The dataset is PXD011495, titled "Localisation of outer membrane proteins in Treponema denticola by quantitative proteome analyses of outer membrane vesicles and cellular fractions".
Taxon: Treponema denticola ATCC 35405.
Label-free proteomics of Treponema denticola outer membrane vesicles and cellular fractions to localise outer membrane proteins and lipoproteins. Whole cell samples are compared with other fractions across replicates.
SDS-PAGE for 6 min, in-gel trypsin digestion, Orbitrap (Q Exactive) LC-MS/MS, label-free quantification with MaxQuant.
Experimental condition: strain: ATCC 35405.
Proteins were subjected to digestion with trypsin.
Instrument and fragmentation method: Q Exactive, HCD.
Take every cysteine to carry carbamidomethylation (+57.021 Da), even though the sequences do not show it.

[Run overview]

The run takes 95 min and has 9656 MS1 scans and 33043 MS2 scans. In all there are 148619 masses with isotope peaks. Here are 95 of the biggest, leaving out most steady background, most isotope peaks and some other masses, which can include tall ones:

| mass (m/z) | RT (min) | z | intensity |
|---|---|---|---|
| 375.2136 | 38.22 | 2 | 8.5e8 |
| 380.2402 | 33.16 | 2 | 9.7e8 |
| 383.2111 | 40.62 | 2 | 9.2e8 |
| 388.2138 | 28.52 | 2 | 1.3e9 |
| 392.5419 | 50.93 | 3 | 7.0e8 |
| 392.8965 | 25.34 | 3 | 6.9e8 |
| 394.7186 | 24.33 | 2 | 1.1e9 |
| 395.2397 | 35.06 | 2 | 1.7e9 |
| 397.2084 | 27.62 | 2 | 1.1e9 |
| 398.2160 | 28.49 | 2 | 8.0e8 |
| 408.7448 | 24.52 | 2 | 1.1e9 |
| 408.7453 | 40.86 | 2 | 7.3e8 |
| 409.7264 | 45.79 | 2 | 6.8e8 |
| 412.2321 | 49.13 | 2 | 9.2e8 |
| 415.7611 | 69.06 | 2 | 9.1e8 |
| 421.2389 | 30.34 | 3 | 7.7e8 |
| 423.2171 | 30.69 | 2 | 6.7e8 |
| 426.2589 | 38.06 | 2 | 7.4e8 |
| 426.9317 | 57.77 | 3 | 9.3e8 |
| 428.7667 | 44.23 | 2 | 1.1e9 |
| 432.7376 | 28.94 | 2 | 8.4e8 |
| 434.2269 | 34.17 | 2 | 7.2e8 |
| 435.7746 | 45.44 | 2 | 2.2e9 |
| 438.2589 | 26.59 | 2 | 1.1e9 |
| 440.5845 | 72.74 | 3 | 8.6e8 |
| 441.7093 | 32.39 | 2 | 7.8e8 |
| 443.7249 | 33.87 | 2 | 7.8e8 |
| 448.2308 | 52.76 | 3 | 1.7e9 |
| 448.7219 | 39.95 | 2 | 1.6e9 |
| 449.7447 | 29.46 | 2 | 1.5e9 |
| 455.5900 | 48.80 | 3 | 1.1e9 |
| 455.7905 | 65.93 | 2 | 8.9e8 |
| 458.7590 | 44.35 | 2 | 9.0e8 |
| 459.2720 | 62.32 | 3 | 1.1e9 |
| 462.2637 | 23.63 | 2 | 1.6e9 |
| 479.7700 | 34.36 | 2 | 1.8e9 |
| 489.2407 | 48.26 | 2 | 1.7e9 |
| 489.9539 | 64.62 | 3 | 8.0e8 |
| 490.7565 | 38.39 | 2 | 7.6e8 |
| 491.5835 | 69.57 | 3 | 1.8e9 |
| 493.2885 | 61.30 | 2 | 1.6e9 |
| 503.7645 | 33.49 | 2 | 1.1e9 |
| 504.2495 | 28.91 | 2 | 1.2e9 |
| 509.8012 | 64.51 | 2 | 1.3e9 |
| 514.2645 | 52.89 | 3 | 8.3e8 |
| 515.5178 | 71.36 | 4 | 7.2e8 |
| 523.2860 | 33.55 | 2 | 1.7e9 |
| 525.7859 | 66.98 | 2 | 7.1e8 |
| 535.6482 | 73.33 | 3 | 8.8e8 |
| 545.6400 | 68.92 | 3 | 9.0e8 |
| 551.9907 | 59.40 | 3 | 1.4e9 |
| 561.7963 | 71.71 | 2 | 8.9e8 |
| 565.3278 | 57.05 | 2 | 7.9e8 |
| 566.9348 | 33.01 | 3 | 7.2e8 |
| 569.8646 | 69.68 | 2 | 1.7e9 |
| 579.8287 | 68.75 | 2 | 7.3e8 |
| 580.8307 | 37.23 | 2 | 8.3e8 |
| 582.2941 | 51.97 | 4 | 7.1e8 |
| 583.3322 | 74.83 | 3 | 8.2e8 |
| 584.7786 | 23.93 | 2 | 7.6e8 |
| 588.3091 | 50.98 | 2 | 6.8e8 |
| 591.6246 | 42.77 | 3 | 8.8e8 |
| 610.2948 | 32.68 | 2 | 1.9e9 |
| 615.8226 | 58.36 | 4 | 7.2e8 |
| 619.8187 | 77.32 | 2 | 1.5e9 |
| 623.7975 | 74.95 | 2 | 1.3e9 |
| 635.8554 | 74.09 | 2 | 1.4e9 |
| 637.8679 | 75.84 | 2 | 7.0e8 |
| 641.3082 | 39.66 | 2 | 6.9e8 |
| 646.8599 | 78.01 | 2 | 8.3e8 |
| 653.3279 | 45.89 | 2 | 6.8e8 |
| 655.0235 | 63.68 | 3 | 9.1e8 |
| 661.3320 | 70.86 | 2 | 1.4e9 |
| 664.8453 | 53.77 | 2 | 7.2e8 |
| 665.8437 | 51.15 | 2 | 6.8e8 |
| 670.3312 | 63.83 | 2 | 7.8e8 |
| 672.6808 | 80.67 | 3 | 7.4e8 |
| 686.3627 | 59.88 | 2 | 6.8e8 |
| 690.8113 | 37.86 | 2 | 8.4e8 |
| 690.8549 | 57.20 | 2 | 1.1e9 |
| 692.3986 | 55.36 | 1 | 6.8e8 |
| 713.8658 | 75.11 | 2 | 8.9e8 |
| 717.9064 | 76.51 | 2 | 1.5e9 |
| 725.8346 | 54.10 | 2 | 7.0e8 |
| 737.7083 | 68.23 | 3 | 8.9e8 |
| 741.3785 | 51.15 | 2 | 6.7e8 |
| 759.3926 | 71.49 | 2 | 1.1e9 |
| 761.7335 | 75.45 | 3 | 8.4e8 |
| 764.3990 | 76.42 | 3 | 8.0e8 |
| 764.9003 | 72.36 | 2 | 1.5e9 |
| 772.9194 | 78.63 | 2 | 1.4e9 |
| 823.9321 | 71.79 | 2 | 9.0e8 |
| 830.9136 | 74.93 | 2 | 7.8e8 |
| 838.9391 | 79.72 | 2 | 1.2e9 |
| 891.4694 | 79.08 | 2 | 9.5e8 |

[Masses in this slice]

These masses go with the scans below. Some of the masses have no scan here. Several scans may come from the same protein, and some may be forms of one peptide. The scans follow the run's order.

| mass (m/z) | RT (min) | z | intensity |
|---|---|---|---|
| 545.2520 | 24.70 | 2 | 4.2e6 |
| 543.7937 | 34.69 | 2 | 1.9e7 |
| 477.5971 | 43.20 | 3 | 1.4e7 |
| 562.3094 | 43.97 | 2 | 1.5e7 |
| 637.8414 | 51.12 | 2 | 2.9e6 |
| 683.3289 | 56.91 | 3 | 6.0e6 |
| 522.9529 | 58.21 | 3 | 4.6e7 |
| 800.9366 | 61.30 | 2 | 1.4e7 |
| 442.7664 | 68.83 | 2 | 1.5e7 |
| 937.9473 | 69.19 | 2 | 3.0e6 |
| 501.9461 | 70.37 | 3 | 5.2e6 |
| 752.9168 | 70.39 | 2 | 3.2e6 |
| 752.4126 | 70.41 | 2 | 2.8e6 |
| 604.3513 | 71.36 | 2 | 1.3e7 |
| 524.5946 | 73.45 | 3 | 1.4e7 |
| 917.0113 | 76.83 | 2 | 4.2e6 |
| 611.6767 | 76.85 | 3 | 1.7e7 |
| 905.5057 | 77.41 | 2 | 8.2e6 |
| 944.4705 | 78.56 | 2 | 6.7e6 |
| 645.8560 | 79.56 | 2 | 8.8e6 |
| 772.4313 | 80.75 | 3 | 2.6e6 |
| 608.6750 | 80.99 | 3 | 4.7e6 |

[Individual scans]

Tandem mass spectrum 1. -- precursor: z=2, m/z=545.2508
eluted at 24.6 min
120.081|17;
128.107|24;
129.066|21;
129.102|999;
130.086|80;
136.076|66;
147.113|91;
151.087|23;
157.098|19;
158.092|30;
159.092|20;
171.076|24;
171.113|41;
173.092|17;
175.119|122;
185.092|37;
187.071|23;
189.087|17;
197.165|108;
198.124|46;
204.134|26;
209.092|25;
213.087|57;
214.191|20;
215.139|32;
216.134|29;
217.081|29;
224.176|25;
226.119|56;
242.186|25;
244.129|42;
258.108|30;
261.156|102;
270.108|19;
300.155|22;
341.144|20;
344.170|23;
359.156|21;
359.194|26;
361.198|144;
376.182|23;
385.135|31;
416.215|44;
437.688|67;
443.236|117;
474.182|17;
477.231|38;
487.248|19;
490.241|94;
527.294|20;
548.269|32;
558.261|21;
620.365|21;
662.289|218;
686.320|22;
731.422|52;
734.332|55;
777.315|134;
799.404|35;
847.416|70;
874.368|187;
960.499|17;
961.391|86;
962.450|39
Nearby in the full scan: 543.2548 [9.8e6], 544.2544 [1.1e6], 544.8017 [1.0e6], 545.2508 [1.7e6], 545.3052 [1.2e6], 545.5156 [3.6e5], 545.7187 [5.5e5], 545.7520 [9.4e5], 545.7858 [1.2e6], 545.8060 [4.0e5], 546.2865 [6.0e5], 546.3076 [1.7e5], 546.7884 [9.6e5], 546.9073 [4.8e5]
Proposed sequence: KSPDGDEWR
Confidence: very strong, 99%
Protein: Ribosomal silencing factor RsfS (rsfS, Q73LW7)
Annotated peaks: 158.092 y1-NH3, 159.092 imm. W, 175.119 y1, 198.124 b2-H2O, 216.134 b2, 270.108 internal PDG, 344.170 y2-NH3, 361.198 y2, 385.135 internal PDGD, 437.688 y7++, 490.241 y3, 662.289 y5, 777.315 y6, 874.368 y7, 961.391 y8

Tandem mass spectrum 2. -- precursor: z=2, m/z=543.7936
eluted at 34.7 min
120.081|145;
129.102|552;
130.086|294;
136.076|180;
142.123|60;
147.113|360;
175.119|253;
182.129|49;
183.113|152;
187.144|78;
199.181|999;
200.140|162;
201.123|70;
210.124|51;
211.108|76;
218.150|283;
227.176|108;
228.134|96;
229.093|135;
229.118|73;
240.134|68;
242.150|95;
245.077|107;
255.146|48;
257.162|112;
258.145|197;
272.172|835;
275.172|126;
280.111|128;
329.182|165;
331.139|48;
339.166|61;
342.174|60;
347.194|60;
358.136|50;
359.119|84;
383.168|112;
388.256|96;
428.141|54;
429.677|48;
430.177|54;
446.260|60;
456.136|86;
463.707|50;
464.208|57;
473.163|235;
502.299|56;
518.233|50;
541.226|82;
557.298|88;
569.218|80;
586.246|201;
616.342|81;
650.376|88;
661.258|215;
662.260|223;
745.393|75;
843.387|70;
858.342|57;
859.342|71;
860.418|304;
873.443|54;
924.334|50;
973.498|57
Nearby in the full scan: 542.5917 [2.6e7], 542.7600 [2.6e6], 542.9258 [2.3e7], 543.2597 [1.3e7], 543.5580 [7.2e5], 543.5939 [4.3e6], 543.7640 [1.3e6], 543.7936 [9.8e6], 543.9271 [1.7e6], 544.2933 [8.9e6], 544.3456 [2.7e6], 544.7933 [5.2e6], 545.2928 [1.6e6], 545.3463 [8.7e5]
Proposed sequence: LIDENNLQK
Confidence: very strong, 99%
Protein: Lipoprotein, putative (TDE_2540, Q73JX3)
Annotated peaks: 129.102 y1-H2O, 130.086 y1-NH3, 147.113 y1, 199.181 a2, 227.176 b2, 257.162 y2-H2O, 258.145 y2-NH3, 275.172 y2, 358.136 internal ENN, 359.119 internal DEN, 388.256 y3, 473.163 internal DENN, 502.299 y4, 616.342 y5, 843.387 y7-NH3, 860.418 y7, 973.498 y8

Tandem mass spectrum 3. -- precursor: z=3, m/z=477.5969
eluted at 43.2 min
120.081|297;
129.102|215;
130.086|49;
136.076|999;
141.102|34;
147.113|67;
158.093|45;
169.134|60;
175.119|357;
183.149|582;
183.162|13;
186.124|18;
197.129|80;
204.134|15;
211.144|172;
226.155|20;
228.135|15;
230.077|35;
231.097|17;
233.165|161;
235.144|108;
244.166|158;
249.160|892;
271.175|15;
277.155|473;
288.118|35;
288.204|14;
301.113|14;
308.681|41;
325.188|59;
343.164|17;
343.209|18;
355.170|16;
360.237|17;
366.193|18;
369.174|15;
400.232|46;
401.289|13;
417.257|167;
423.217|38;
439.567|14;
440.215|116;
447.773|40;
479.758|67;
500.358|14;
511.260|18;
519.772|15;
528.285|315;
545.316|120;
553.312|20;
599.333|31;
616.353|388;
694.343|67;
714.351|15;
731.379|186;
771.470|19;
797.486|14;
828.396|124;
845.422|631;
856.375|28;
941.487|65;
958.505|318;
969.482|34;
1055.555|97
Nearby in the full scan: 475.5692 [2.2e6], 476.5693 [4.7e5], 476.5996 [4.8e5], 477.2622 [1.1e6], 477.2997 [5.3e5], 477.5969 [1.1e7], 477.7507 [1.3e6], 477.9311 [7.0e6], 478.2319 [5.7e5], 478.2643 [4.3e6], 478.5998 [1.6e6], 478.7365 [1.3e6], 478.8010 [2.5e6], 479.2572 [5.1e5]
Proposed sequence: IYVPLNDAQGGKR
Confidence: very strong, 99%
Protein: Lipoprotein, putative (TDE_2540, Q73JX3)
Annotated peaks: 136.076 imm. Y, 158.093 y1-NH3, 169.134 internal VP-CO, 175.119 y1, 183.149 internal PL-CO, 186.124 internal GK, 197.129 internal VP, 211.144 internal PL, 228.135 internal LN, 230.077 internal ND, 249.160 a2, 277.155 b2, 301.113 internal NDA, 308.681 y6++, 325.188 internal PLN, 343.164 internal LND, 343.209 y3-NH3, 360.237 y3, 366.193 y7++, 400.232 y4-NH3, 417.257 y4, 423.217 y8++, 440.215 internal PLND, 479.758 y9++, 519.772 y10-NH3++, 528.285 y10++, 545.316 y5, 599.333 y6-NH3, 616.353 y6, 714.351 y7-NH3, 731.379 y7, 828.396 y8-NH3, 845.422 y8, 941.487 y9-NH3, 958.505 y9, 1055.555 y10

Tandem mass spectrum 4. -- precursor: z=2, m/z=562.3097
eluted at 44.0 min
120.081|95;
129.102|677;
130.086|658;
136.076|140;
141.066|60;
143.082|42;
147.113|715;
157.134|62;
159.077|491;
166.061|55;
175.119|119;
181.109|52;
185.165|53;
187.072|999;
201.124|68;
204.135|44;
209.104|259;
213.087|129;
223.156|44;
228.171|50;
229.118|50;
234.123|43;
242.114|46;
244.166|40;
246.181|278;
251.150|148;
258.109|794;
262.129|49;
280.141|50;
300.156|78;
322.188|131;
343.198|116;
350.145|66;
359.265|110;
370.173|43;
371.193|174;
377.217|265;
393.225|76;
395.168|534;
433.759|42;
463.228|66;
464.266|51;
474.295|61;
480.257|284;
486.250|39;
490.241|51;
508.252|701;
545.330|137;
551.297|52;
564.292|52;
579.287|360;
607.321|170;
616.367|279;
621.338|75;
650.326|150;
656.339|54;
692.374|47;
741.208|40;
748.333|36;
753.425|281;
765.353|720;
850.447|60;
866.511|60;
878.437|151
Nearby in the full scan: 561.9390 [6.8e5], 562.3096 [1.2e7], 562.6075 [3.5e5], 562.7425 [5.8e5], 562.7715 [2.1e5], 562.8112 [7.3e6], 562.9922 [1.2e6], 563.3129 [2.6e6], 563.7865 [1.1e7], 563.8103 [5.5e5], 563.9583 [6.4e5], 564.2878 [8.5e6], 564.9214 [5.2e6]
Proposed sequence: DAALHAADIVK
Confidence: very strong, 99%
Protein: Lipoprotein, putative (TDE_2540, Q73JX3)
Annotated peaks: 129.102 y1-H2O, 130.086 y1-NH3, 143.082 internal AA, 147.113 y1, 159.077 a2, 181.109 internal HA-CO, 187.072 b2, 201.124 internal DI-CO, 209.104 internal HA, 223.156 internal LH-CO, 228.171 y2-H2O, 229.118 internal DI, 246.181 y2, 251.150 internal LH, 258.109 b3, 280.141 internal HAA, 300.156 internal ADI, 322.188 internal ALH, 343.198 a4, 359.265 y3, 371.193 b4, 377.217 y7++, 393.225 internal AALH, 395.168 internal HAAD, 433.759 y8++, 474.295 y4, 480.257 a5, 490.241 b5-H2O, 508.252 b5, 545.330 y5, 551.297 a6, 579.287 b6, 616.367 y6, 650.326 b7, 753.425 y7, 765.353 b8, 850.447 a9, 866.511 y8, 878.437 b9

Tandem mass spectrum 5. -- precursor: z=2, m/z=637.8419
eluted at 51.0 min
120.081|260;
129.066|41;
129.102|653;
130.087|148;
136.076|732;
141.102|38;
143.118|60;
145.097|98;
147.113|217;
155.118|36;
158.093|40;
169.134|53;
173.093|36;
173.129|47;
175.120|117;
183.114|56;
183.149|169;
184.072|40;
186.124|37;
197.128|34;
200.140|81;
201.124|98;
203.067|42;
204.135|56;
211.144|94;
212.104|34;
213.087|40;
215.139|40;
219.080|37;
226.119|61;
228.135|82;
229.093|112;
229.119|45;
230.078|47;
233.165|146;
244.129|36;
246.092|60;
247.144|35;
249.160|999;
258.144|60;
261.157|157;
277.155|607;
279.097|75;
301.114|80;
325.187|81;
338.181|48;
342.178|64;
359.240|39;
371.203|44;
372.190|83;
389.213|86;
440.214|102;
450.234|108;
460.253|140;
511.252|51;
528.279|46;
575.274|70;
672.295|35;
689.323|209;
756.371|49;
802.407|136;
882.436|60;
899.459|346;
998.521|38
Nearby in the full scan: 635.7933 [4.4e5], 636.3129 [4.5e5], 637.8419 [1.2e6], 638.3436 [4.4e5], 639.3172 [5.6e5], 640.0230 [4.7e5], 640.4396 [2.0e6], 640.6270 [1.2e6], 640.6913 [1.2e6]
Compared with scan 3, this peptide measures about 156.10 Da lighter. Shared peaks include that scan's b2. Moved by the same mass: scan 3's y3 to 204.135 (y2 here), y4 to 261.157 (y3 here), y5 to 389.213 (y4 here), y6 to 460.253 (y5 here), y7 to 575.274 (y6 here).
Proposed sequence: IYVPLNDAQGGK
Confidence: very strong, 99%
Protein: Lipoprotein, putative (TDE_2540, Q73JX3)
Annotated peaks: 129.102 y1-H2O, 130.087 y1-NH3, 136.076 imm. Y, 147.113 y1, 169.134 internal VP-CO, 183.149 internal PL-CO, 186.124 y2-H2O, 197.128 internal VP, 200.140 internal LN-CO, 204.135 y2, 211.144 internal PL, 228.135 internal LN, 230.078 internal ND, 244.129 y3-NH3, 249.160 a2, 261.157 y3, 277.155 b2, 301.114 internal NDA, 325.187 internal PLN, 371.203 y4-H2O, 372.190 y4-NH3, 389.213 y4, 440.214 internal PLND, 450.234 y9++, 460.253 y5, 511.252 internal PLNDA, 575.274 y6, 672.295 y7-NH3, 689.323 y7, 802.407 y8, 882.436 y9-NH3, 899.459 y9, 998.521 y10

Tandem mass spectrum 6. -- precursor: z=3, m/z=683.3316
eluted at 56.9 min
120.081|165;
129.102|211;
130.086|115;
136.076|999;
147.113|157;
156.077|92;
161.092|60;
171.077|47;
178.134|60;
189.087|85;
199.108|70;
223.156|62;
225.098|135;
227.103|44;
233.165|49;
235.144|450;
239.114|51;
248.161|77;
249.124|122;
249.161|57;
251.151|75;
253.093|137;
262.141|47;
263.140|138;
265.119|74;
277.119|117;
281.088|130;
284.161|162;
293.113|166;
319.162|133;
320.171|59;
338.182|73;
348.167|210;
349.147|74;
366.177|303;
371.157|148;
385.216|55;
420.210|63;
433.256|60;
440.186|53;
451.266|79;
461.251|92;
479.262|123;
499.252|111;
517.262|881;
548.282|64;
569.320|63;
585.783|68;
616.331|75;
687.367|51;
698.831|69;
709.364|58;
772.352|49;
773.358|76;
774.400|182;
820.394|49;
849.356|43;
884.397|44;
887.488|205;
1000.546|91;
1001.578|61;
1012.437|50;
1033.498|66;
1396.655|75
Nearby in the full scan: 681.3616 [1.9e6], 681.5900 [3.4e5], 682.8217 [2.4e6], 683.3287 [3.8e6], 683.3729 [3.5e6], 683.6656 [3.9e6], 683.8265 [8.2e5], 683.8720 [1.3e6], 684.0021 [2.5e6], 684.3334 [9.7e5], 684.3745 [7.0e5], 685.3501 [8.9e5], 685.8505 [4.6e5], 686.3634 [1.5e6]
Proposed sequence: VYEFLPEHNLEEYHTK
Confidence: very strong, 99%
Protein: Ribosomal silencing factor RsfS (rsfS, Q73LW7)
Annotated peaks: 120.081 imm. F, 129.102 y1-H2O, 130.086 y1-NH3, 136.076 imm. Y, 147.113 y1, 235.144 a2, 248.161 y2, 263.140 b2, 385.216 y3, 440.186 internal YEF, 548.282 y4, 585.783 y9++, 698.831 y11++, 820.394 y13-NH3++, 1033.498 y8, 1396.655 y11

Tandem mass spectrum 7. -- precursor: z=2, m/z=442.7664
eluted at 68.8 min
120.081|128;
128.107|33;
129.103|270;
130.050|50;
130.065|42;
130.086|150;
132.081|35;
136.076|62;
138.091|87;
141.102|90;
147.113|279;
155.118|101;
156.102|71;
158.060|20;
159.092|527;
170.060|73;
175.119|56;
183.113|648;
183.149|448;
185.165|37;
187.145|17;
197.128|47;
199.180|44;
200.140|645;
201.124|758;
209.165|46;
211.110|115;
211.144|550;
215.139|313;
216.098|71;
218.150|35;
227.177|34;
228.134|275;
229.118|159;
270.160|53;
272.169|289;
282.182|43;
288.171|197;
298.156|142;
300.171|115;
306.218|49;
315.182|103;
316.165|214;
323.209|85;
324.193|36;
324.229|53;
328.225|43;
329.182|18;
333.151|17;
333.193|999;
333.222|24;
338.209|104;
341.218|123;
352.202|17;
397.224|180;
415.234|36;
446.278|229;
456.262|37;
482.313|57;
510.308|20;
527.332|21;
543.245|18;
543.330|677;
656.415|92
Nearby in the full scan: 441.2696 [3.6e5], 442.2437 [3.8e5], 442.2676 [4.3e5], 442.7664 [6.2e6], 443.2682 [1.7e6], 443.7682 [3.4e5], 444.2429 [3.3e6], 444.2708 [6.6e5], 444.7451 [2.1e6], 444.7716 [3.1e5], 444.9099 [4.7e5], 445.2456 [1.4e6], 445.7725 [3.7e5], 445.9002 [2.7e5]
Proposed sequence: EVLPLWK
Confidence: moderate, 80%
Protein: Lipoprotein, putative (TDE_2540, Q73JX3), if the peptide is right
Annotated peaks: 129.103 y1-H2O, 130.086 y1-NH3, 147.113 y1, 159.092 imm. W, 183.149 internal LP-CO, 201.124 a2, 211.110 b2-H2O, 211.144 internal LP, 229.118 b2, 272.169 y4++, 300.171 internal LW, 315.182 y2-H2O, 316.165 y2-NH3, 324.193 b3-H2O, 324.229 internal LPL, 333.193 y2, 397.224 internal PLW, 446.278 y3, 510.308 internal LPLW, 543.330 y4, 656.415 y5

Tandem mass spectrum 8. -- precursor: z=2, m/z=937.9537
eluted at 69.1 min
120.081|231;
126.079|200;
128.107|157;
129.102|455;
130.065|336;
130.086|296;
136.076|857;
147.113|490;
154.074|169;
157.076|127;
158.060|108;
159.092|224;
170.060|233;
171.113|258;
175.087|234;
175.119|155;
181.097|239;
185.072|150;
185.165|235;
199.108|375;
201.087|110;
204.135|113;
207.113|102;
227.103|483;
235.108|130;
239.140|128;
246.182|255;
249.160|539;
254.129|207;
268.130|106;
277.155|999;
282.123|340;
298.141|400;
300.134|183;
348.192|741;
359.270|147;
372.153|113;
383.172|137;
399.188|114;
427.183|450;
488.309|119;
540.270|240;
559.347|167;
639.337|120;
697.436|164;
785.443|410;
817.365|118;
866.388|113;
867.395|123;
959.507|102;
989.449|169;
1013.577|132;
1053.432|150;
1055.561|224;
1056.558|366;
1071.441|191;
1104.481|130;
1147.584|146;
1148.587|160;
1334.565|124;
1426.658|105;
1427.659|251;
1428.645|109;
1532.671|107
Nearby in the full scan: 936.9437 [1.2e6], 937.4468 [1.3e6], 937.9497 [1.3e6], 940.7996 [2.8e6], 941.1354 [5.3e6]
Proposed sequence: IYAVPTSFQ(+0.98)TSIECEK with an M+1 precursor
Confidence: very weak, 20%
Also possible: IYAVPTSFQTSIECEK with an M+2 precursor (very weak, 10%)
Protein: Ribose-5-phosphate isomerase A (rpiA, Q73M68), if the peptide is right
Annotated peaks under the best match: 120.081 imm. F, 129.102 y1-H2O, 130.086 y1-NH3, 136.076 imm. Y, 147.113 y1, 249.160 a2, 277.155 b2, 348.192 b3, 866.388 y7, 867.395 y7 13C

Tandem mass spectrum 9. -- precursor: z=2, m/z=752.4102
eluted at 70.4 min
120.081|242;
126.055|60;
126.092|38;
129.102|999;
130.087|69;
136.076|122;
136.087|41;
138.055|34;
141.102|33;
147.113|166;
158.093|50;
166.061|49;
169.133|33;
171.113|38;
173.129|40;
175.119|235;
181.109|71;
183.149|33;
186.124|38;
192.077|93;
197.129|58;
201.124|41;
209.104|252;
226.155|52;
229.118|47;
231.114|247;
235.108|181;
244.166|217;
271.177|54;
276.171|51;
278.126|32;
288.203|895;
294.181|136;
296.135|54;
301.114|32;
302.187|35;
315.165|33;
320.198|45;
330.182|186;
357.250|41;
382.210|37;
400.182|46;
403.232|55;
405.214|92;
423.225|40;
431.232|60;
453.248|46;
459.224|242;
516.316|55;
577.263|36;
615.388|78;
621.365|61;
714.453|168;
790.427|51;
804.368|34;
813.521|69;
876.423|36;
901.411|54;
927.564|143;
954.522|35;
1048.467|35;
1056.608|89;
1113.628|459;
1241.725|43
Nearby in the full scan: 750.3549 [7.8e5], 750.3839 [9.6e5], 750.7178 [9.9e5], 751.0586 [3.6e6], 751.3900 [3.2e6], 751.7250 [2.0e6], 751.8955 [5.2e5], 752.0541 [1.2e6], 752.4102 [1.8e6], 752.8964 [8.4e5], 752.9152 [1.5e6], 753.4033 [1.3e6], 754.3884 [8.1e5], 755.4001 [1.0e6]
Proposed sequence: DFKGENVVVLDLR
Confidence: very strong, 99%
Protein: Ribosomal silencing factor RsfS (rsfS, Q73LW7)
Annotated peaks: 120.081 imm. F, 158.093 y1-NH3, 175.119 y1, 186.124 internal KG, 201.124 internal LD-CO, 229.118 internal LD, 235.108 a2, 271.177 y2-NH3, 276.171 internal FK, 288.203 y2, 301.114 internal GEN, 315.165 internal KGE, 400.182 internal GENV, 403.232 y3, 516.316 y4, 577.263 b5, 615.388 y5, 621.365 y11++, 714.453 y6, 813.521 y7, 927.564 y8, 1056.608 y9, 1113.628 y10, 1241.725 y11

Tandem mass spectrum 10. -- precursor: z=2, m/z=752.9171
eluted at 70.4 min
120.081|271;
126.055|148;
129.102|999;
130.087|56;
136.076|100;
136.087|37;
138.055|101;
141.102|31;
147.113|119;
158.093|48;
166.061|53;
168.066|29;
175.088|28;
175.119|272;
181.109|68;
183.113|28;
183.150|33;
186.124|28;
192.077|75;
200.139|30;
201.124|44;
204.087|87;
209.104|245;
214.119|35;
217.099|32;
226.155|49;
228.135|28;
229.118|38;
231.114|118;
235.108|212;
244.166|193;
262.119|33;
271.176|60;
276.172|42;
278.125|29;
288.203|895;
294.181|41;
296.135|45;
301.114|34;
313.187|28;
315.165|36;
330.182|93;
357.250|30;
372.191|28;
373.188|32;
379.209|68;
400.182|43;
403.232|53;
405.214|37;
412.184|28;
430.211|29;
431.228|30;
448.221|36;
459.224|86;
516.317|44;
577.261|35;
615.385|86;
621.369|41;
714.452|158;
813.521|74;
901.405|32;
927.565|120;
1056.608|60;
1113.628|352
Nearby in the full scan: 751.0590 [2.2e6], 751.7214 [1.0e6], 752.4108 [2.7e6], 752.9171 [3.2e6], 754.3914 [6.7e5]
Proposed sequence: DFKGENVVVLDLR with an M+1 precursor
Confidence: very strong, 99%
Protein: Ribosomal silencing factor RsfS (rsfS, Q73LW7)
Annotated peaks: 120.081 imm. F, 158.093 y1-NH3, 175.119 y1, 186.124 internal KG, 201.124 internal LD-CO, 214.119 internal NV, 229.118 internal LD, 235.108 a2, 271.176 y2-NH3, 276.172 internal FK, 288.203 y2, 301.114 internal GEN, 313.187 internal NVV, 315.165 internal KGE, 373.188 b3-H2O, 400.182 internal GENV, 403.232 y3, 430.211 b4-H2O, 448.221 b4, 516.317 y4, 577.261 b5, 615.385 y5, 621.369 y11++, 714.452 y6, 813.521 y7, 927.565 y8, 1056.608 y9, 1113.628 y10

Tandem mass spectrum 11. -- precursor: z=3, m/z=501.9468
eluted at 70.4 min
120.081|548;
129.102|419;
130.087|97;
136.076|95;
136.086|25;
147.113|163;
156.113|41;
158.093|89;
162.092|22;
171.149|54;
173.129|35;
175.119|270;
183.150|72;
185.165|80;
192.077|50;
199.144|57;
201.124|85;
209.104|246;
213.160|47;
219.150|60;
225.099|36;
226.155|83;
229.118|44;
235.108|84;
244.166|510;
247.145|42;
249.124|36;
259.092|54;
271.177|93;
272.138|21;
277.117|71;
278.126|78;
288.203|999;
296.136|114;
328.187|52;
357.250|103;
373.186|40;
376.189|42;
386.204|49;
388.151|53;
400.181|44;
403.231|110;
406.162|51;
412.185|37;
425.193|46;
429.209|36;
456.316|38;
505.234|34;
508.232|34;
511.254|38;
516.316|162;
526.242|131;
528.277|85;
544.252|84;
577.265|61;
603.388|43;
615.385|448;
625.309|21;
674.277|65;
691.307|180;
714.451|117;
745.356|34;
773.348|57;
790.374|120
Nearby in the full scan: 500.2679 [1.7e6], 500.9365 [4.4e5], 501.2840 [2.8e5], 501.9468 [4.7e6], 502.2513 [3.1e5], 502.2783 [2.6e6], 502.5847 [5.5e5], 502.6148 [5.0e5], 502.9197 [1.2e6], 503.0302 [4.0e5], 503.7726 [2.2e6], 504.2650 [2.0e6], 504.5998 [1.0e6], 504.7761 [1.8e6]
Same neutral mass as scan 9, at another charge and at about the same time. The peaks in common include that scan's b5, y1, y2, y3, y4, y5 and y6.
Proposed sequence: DFKGENVVVLDLR
Confidence: very strong, 99%
Protein: Ribosomal silencing factor RsfS (rsfS, Q73LW7)
Annotated peaks: 120.081 imm. F, 158.093 y1-NH3, 171.149 internal VV-CO, 175.119 y1, 185.165 internal VL-CO, 199.144 internal VV, 201.124 internal LD-CO, 213.160 internal VL, 229.118 internal LD, 235.108 a2, 271.177 y2-NH3, 288.203 y2, 328.187 internal VLD, 373.186 b3-H2O, 386.204 y3-NH3, 400.181 internal GENV, 403.231 y3, 429.209 internal KGEN, 516.316 y4, 577.265 b5, 615.385 y5, 674.277 b6-NH3, 691.307 b6, 714.451 y6, 773.348 b7-NH3, 790.374 b7

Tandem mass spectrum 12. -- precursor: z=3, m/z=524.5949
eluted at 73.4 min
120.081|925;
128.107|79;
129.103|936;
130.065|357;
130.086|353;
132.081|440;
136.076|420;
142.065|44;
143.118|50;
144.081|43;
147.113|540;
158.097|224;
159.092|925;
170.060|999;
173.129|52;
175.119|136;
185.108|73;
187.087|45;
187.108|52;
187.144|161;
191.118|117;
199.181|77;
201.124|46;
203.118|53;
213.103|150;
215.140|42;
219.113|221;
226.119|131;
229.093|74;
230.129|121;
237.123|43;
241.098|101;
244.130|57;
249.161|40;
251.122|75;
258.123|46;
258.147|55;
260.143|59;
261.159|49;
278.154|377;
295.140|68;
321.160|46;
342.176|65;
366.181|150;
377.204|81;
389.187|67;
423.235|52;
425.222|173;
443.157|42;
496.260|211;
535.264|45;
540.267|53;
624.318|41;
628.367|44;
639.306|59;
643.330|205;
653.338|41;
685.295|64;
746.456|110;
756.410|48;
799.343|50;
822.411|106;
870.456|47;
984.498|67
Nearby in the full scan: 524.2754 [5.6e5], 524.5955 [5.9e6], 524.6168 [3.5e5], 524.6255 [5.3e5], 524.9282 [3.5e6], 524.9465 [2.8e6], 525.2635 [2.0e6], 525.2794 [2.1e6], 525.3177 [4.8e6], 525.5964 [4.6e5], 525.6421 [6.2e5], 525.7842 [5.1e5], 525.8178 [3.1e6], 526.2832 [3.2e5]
Proposed sequence: WASDKNNLFAFMK
Confidence: very strong, 99%
Protein: Lipoprotein, putative (TDE_2540, Q73JX3)
Annotated peaks: 120.081 imm. F, 129.103 y1-H2O, 130.086 y1-NH3, 147.113 y1, 159.092 imm. W, 230.129 a2, 258.123 b2, 260.143 y2-H2O, 278.154 y2, 342.176 internal NNL, 366.181 internal FAF, 425.222 y3, 496.260 y4, 639.306 b11-NH3++, 643.330 y5, 685.295 b6-NH3, 756.410 y6, 799.343 b7-NH3, 870.456 y7, 984.498 y8

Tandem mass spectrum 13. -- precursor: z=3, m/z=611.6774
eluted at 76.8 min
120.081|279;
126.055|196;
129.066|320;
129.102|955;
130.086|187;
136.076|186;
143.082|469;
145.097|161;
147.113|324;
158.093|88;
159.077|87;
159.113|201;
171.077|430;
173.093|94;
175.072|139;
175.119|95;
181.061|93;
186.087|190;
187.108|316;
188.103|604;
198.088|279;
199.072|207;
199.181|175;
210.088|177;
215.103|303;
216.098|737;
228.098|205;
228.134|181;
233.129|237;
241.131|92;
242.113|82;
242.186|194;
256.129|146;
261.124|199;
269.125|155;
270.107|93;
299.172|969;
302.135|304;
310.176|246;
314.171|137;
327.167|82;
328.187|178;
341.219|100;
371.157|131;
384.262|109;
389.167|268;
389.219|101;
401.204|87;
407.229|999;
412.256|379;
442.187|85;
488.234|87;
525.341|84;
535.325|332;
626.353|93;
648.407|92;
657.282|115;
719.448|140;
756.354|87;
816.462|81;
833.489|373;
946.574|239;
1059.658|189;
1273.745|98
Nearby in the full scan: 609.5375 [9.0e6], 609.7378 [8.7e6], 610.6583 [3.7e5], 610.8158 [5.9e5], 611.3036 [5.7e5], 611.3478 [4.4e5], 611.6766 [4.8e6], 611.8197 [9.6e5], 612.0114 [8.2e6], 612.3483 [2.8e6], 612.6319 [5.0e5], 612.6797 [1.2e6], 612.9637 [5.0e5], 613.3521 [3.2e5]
Proposed sequence: NTASSVDVLINALKPYK
Confidence: very strong, 99%
Protein: Lipoprotein, putative (TDE_2540, Q73JX3)
Annotated peaks: 129.102 y1-H2O, 130.086 y1-NH3, 136.076 imm. Y, 147.113 y1, 188.103 a2, 198.088 b2-H2O, 199.072 b2-NH3, 216.098 b2, 269.125 b3-H2O, 270.107 b3-NH3, 299.172 internal INA, 302.135 internal SVD, 310.176 y2, 314.171 internal VDV, 328.187 internal DVL, 341.219 internal LIN, 389.167 internal SSVD, 389.219 y3-H2O, 401.204 internal SVDV, 407.229 y3, 412.256 internal LINA, 535.325 y4, 648.407 y5, 657.282 b7-H2O, 719.448 y6, 756.354 b8-H2O, 816.462 y7-NH3, 833.489 y7, 946.574 y8, 1059.658 y9, 1273.745 y11

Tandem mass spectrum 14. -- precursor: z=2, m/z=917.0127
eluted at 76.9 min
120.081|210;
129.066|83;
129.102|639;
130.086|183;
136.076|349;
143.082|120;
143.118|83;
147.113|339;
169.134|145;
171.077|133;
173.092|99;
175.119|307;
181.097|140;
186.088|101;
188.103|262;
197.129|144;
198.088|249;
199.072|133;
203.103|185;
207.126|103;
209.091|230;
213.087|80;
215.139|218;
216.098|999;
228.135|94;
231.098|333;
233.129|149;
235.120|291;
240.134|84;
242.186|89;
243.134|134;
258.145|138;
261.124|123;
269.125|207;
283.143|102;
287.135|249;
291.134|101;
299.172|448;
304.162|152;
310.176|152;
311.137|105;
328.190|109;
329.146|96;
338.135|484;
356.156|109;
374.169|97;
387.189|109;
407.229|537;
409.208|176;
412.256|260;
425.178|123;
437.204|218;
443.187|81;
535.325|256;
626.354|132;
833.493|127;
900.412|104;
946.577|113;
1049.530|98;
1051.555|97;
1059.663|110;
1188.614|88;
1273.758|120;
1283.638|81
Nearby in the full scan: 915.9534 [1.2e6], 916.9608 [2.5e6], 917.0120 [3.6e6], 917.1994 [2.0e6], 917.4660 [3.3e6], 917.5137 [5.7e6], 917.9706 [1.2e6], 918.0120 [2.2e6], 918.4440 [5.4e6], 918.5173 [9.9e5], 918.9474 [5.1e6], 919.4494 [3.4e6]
The same neutral mass as scan 13, in a different charge state and at about the same time. The peaks in common include that scan's y1, y2, y3, y4, y7, y8, y9 and y11.
Proposed sequence: NTASSVDVLINALKPYK
Confidence: very strong, 99%
Protein: Lipoprotein, putative (TDE_2540, Q73JX3)
Annotated peaks: 129.102 y1-H2O, 130.086 y1-NH3, 136.076 imm. Y, 147.113 y1, 188.103 a2, 198.088 b2-H2O, 199.072 b2-NH3, 216.098 b2, 269.125 b3-H2O, 287.135 b3, 299.172 internal INA, 310.176 y2, 328.190 internal DVL, 356.156 b4-H2O, 374.169 b4, 407.229 y3, 412.256 internal LINA, 443.187 b5-H2O, 535.325 y4, 833.493 y7, 946.577 y8, 1059.663 y9, 1273.758 y11

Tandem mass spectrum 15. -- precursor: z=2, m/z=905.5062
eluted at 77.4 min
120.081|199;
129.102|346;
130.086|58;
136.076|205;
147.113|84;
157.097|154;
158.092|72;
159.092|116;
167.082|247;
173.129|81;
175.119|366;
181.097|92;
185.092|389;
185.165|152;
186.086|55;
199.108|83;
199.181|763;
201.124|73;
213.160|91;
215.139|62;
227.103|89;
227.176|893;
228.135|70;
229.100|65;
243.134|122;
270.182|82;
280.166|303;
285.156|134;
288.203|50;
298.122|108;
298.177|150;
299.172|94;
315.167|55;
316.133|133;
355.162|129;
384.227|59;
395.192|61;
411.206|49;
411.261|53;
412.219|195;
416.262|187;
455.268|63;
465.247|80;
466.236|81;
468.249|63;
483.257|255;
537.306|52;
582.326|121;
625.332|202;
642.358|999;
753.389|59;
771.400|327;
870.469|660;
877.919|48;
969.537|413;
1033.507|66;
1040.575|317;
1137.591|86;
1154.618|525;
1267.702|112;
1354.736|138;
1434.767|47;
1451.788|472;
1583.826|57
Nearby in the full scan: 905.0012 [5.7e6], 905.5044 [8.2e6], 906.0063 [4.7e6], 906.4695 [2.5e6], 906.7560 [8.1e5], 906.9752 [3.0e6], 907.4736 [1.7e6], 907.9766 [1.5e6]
Proposed sequence: ILMPSINAVVEPEQLR with an M+1 precursor
Confidence: very strong, 99%
Protein: Lipoprotein, putative (TDE_2540, Q73JX3)
Annotated peaks: 157.097 internal PS-CO, 158.092 y1-NH3, 167.082 internal PS-H2O, 173.129 internal SI-CO, 175.119 y1, 185.092 internal PS, 186.086 internal NA, 199.108 internal EP-CO, 199.181 a2, 201.124 internal SI, 227.103 internal EP, 227.176 b2, 228.135 internal IN, 229.100 internal MP, 270.182 internal AVV, 280.166 internal PSI-H2O, 285.156 internal NAV, 288.203 y2, 298.122 internal MPS-H2O, 298.177 internal PSI, 299.172 internal INA, 315.167 internal SIN, 316.133 internal MPS, 355.162 internal PEQ, 384.227 internal NAVV, 412.219 internal PSIN, 416.262 y3, 455.268 b4, 468.249 internal PEQL, 483.257 internal PSINA, 582.326 internal PSINAV, 625.332 y5-NH3, 642.358 y5, 753.389 y6-H2O, 771.400 y6, 870.469 y7, 969.537 y8, 1040.575 y9, 1137.591 y10-NH3, 1154.618 y10, 1267.702 y11, 1354.736 y12, 1434.767 y13-NH3, 1451.788 y13

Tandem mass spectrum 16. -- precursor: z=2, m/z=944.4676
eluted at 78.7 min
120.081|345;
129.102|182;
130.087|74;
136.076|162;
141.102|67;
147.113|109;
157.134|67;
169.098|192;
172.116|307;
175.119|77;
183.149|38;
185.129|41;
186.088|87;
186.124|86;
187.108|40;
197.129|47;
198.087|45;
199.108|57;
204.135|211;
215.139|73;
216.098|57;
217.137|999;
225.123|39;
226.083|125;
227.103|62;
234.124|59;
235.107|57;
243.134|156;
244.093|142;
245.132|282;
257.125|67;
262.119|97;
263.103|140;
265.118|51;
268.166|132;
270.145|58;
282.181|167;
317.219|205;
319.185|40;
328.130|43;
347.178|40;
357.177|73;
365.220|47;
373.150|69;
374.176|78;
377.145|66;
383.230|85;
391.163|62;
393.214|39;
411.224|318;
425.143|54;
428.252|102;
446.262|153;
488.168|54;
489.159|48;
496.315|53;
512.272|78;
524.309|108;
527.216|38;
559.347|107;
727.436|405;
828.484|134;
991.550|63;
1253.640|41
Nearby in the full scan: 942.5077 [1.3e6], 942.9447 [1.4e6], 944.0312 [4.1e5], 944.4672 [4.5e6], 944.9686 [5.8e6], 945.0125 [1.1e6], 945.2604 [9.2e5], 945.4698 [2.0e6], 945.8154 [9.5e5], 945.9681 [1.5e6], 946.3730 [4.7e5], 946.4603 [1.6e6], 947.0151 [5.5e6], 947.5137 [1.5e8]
Proposed sequence: MIENFDFYTPALELGK
Confidence: very strong, 99%
Protein: Ribosomal silencing factor RsfS (rsfS, Q73LW7)
Annotated peaks: 120.081 imm. F, 129.102 y1-H2O, 130.087 y1-NH3, 136.076 imm. Y, 141.102 internal PA-CO, 147.113 y1, 157.134 internal AL-CO, 169.098 internal PA, 185.129 internal AL, 186.124 y2-H2O, 187.108 y2-NH3, 199.108 internal TP, 204.135 y2, 215.139 internal IE-CO, 216.098 internal EN-CO, 217.137 a2, 225.123 internal IE-H2O, 226.083 internal EN-H2O, 234.124 internal NF-CO, 235.107 internal FD-CO, 243.134 internal IE, 244.093 internal EN, 245.132 b2, 262.119 internal NF, 263.103 internal FD, 265.118 internal YT, 270.145 internal TPA, 282.181 internal PAL, 317.219 y3, 357.177 internal IEN, 373.150 internal ENF-H2O, 374.176 b3, 377.145 internal NFD, 383.230 internal TPAL, 391.163 internal ENF, 411.224 internal PALE, 428.252 y4-H2O, 446.262 y4, 524.309 internal PALEL, 527.216 internal DFYT, 559.347 y5, 727.436 y7, 828.484 y8, 991.550 y9, 1253.640 y11

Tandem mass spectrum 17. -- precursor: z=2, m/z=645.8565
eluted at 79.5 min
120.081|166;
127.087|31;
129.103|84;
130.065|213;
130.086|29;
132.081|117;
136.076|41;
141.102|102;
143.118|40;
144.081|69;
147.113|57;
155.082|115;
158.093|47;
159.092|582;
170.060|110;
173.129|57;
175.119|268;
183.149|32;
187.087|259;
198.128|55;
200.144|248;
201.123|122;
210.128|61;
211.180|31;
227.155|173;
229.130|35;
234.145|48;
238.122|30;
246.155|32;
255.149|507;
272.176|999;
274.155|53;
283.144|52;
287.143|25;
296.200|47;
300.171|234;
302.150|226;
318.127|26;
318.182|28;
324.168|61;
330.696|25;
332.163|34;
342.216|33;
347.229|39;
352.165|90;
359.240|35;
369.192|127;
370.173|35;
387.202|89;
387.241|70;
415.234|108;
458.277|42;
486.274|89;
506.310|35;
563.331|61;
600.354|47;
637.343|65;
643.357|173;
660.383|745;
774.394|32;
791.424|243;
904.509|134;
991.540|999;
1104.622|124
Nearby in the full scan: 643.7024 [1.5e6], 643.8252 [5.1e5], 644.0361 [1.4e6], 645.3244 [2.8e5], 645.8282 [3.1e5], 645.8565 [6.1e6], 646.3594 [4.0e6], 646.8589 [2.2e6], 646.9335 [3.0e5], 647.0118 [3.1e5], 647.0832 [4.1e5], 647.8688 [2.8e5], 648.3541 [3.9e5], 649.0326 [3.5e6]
Proposed sequence: WISLMPGFLAR
Confidence: very strong, 99%
Protein: Lipoprotein, putative (TDE_2540, Q73JX3)
Annotated peaks: 120.081 imm. F, 127.087 internal PG-CO, 155.082 internal PG, 158.093 y1-NH3, 159.092 imm. W, 173.129 internal IS-CO, 175.119 y1, 201.123 internal IS, 229.130 y2-NH3, 246.155 y2, 272.176 a2, 300.171 b2, 302.150 internal PGF, 318.182 internal GFL, 330.696 y6++, 332.163 internal SLM, 342.216 y3-NH3, 359.240 y3, 369.192 b3-H2O, 387.202 b3, 415.234 internal PGFL, 486.274 internal PGFLA, 506.310 y4, 563.331 y5, 637.343 parent-NH3++, 643.357 y6-NH3, 660.383 y6, 774.394 y7-NH3, 791.424 y7, 904.509 y8, 991.540 y9, 1104.622 y10

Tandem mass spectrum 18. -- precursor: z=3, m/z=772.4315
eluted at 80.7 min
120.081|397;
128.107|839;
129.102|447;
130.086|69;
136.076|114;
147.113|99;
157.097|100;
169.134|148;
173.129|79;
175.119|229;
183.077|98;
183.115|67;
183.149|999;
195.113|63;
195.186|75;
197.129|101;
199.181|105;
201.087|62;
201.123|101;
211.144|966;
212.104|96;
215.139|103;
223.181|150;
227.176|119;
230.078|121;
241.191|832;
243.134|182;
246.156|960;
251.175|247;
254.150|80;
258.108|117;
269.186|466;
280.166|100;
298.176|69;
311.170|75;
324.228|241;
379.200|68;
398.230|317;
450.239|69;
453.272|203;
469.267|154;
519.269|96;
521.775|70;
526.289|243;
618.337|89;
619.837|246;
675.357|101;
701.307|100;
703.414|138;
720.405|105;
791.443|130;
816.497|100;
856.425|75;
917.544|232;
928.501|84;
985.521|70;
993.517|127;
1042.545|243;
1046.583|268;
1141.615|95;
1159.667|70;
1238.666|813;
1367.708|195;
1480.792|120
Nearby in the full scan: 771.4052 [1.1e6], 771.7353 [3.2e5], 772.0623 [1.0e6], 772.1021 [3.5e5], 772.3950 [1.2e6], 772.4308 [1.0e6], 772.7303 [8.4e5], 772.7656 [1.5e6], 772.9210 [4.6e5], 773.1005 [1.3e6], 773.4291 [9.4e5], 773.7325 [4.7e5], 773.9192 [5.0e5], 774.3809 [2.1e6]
Proposed sequence: no confident match

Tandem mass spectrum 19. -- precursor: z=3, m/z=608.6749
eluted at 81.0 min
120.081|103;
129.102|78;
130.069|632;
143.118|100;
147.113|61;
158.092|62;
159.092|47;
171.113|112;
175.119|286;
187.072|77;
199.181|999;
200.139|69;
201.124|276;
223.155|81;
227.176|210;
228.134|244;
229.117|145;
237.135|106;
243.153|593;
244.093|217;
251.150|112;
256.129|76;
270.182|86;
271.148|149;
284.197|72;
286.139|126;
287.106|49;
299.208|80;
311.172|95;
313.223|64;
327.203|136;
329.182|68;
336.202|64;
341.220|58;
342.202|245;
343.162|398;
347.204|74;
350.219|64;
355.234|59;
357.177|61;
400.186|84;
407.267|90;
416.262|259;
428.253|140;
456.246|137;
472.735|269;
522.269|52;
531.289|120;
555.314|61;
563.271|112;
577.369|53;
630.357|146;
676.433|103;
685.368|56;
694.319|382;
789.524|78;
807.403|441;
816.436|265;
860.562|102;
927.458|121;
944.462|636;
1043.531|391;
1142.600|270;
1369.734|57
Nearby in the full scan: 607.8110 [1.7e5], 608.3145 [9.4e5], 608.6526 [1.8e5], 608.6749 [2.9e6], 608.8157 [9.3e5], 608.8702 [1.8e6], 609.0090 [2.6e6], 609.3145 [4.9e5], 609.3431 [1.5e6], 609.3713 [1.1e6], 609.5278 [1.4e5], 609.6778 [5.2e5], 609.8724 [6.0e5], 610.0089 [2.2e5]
Proposed sequence: LIDLGGIVVHLMSETAR
Confidence: very strong, 99%
Protein: Ribosomal silencing factor RsfS (rsfS, Q73LW7)
Annotated peaks: 143.118 internal LG-CO, 158.092 y1-NH3, 171.113 internal LG, 175.119 y1, 199.181 a2, 201.124 internal ID-CO, 223.155 internal HL-CO, 227.176 b2, 228.134 internal LGG, 229.117 internal ID, 237.135 internal VH, 251.150 internal HL, 270.182 internal GIV, 286.139 internal DLG, 327.203 internal GGIV, 336.202 internal VVH, 341.220 internal LGGI, 342.202 b3, 343.162 internal DLGG, 347.204 y3, 350.219 internal VHL, 472.735 y8++, 522.269 y9++, 685.368 y13++, 694.319 y6, 807.403 y7, 944.462 y8, 1043.531 y9, 1142.600 y10, 1369.734 y13

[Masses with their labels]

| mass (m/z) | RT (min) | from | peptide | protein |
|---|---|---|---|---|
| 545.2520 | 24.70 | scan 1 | KSPDGDEWR | rsfS |
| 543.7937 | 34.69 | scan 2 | LIDENNLQK | Lipoprotein, putative (Q73JX3) |
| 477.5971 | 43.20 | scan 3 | IYVPLNDAQGGKR | Lipoprotein, putative (Q73JX3) |
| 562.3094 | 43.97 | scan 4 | DAALHAADIVK | Lipoprotein, putative (Q73JX3) |
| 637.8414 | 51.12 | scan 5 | IYVPLNDAQGGK | Lipoprotein, putative (Q73JX3) |
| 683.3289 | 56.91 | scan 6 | VYEFLPEHNLEEYHTK | rsfS |
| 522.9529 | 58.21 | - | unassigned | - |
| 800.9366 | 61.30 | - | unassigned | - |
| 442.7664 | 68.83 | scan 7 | EVLPLWK (uncertain) | Lipoprotein, putative (Q73JX3), if the peptide is right |
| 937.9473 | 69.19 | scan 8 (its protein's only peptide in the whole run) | IYAVPTSFQ(+0.98)TSIECEK with an M+1 precursor (only a guess) | rpiA, if the peptide is right (rests on one peptide) |
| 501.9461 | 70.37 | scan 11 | DFKGENVVVLDLR | rsfS |
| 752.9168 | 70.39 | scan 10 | DFKGENVVVLDLR with an M+1 precursor | rsfS |
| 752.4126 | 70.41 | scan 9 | DFKGENVVVLDLR | rsfS |
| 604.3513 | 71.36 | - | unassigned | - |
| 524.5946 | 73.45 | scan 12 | WASDKNNLFAFMK | Lipoprotein, putative (Q73JX3) |
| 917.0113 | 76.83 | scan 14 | NTASSVDVLINALKPYK | Lipoprotein, putative (Q73JX3) |
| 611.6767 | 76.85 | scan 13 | NTASSVDVLINALKPYK | Lipoprotein, putative (Q73JX3) |
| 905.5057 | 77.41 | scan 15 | ILMPSINAVVEPEQLR with an M+1 precursor | Lipoprotein, putative (Q73JX3) |
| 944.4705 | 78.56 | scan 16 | MIENFDFYTPALELGK | rsfS |
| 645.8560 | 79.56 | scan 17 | WISLMPGFLAR | Lipoprotein, putative (Q73JX3) |
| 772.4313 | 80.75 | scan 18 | unassigned | - |
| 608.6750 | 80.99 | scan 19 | LIDLGGIVVHLMSETAR | rsfS |

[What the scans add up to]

- Scans 1, 6, 9, 10, 11, 16 and 19: 5 peptides of Ribosomal silencing factor RsfS (rsfS, Q73LW7). These scans cover residues 1-16, 20-32, 59-74 and 76-101 of its 119 residues.
- Scans 2, 3, 4, 5, 12, 13, 14, 15 and 17: 8 peptides of Lipoprotein, putative (TDE_2540, Q73JX3). These scans cover residues 545-557, 759-784, 790-800, 815-841 and 868-880 of its 928 residues. Scan 7 may belong here too.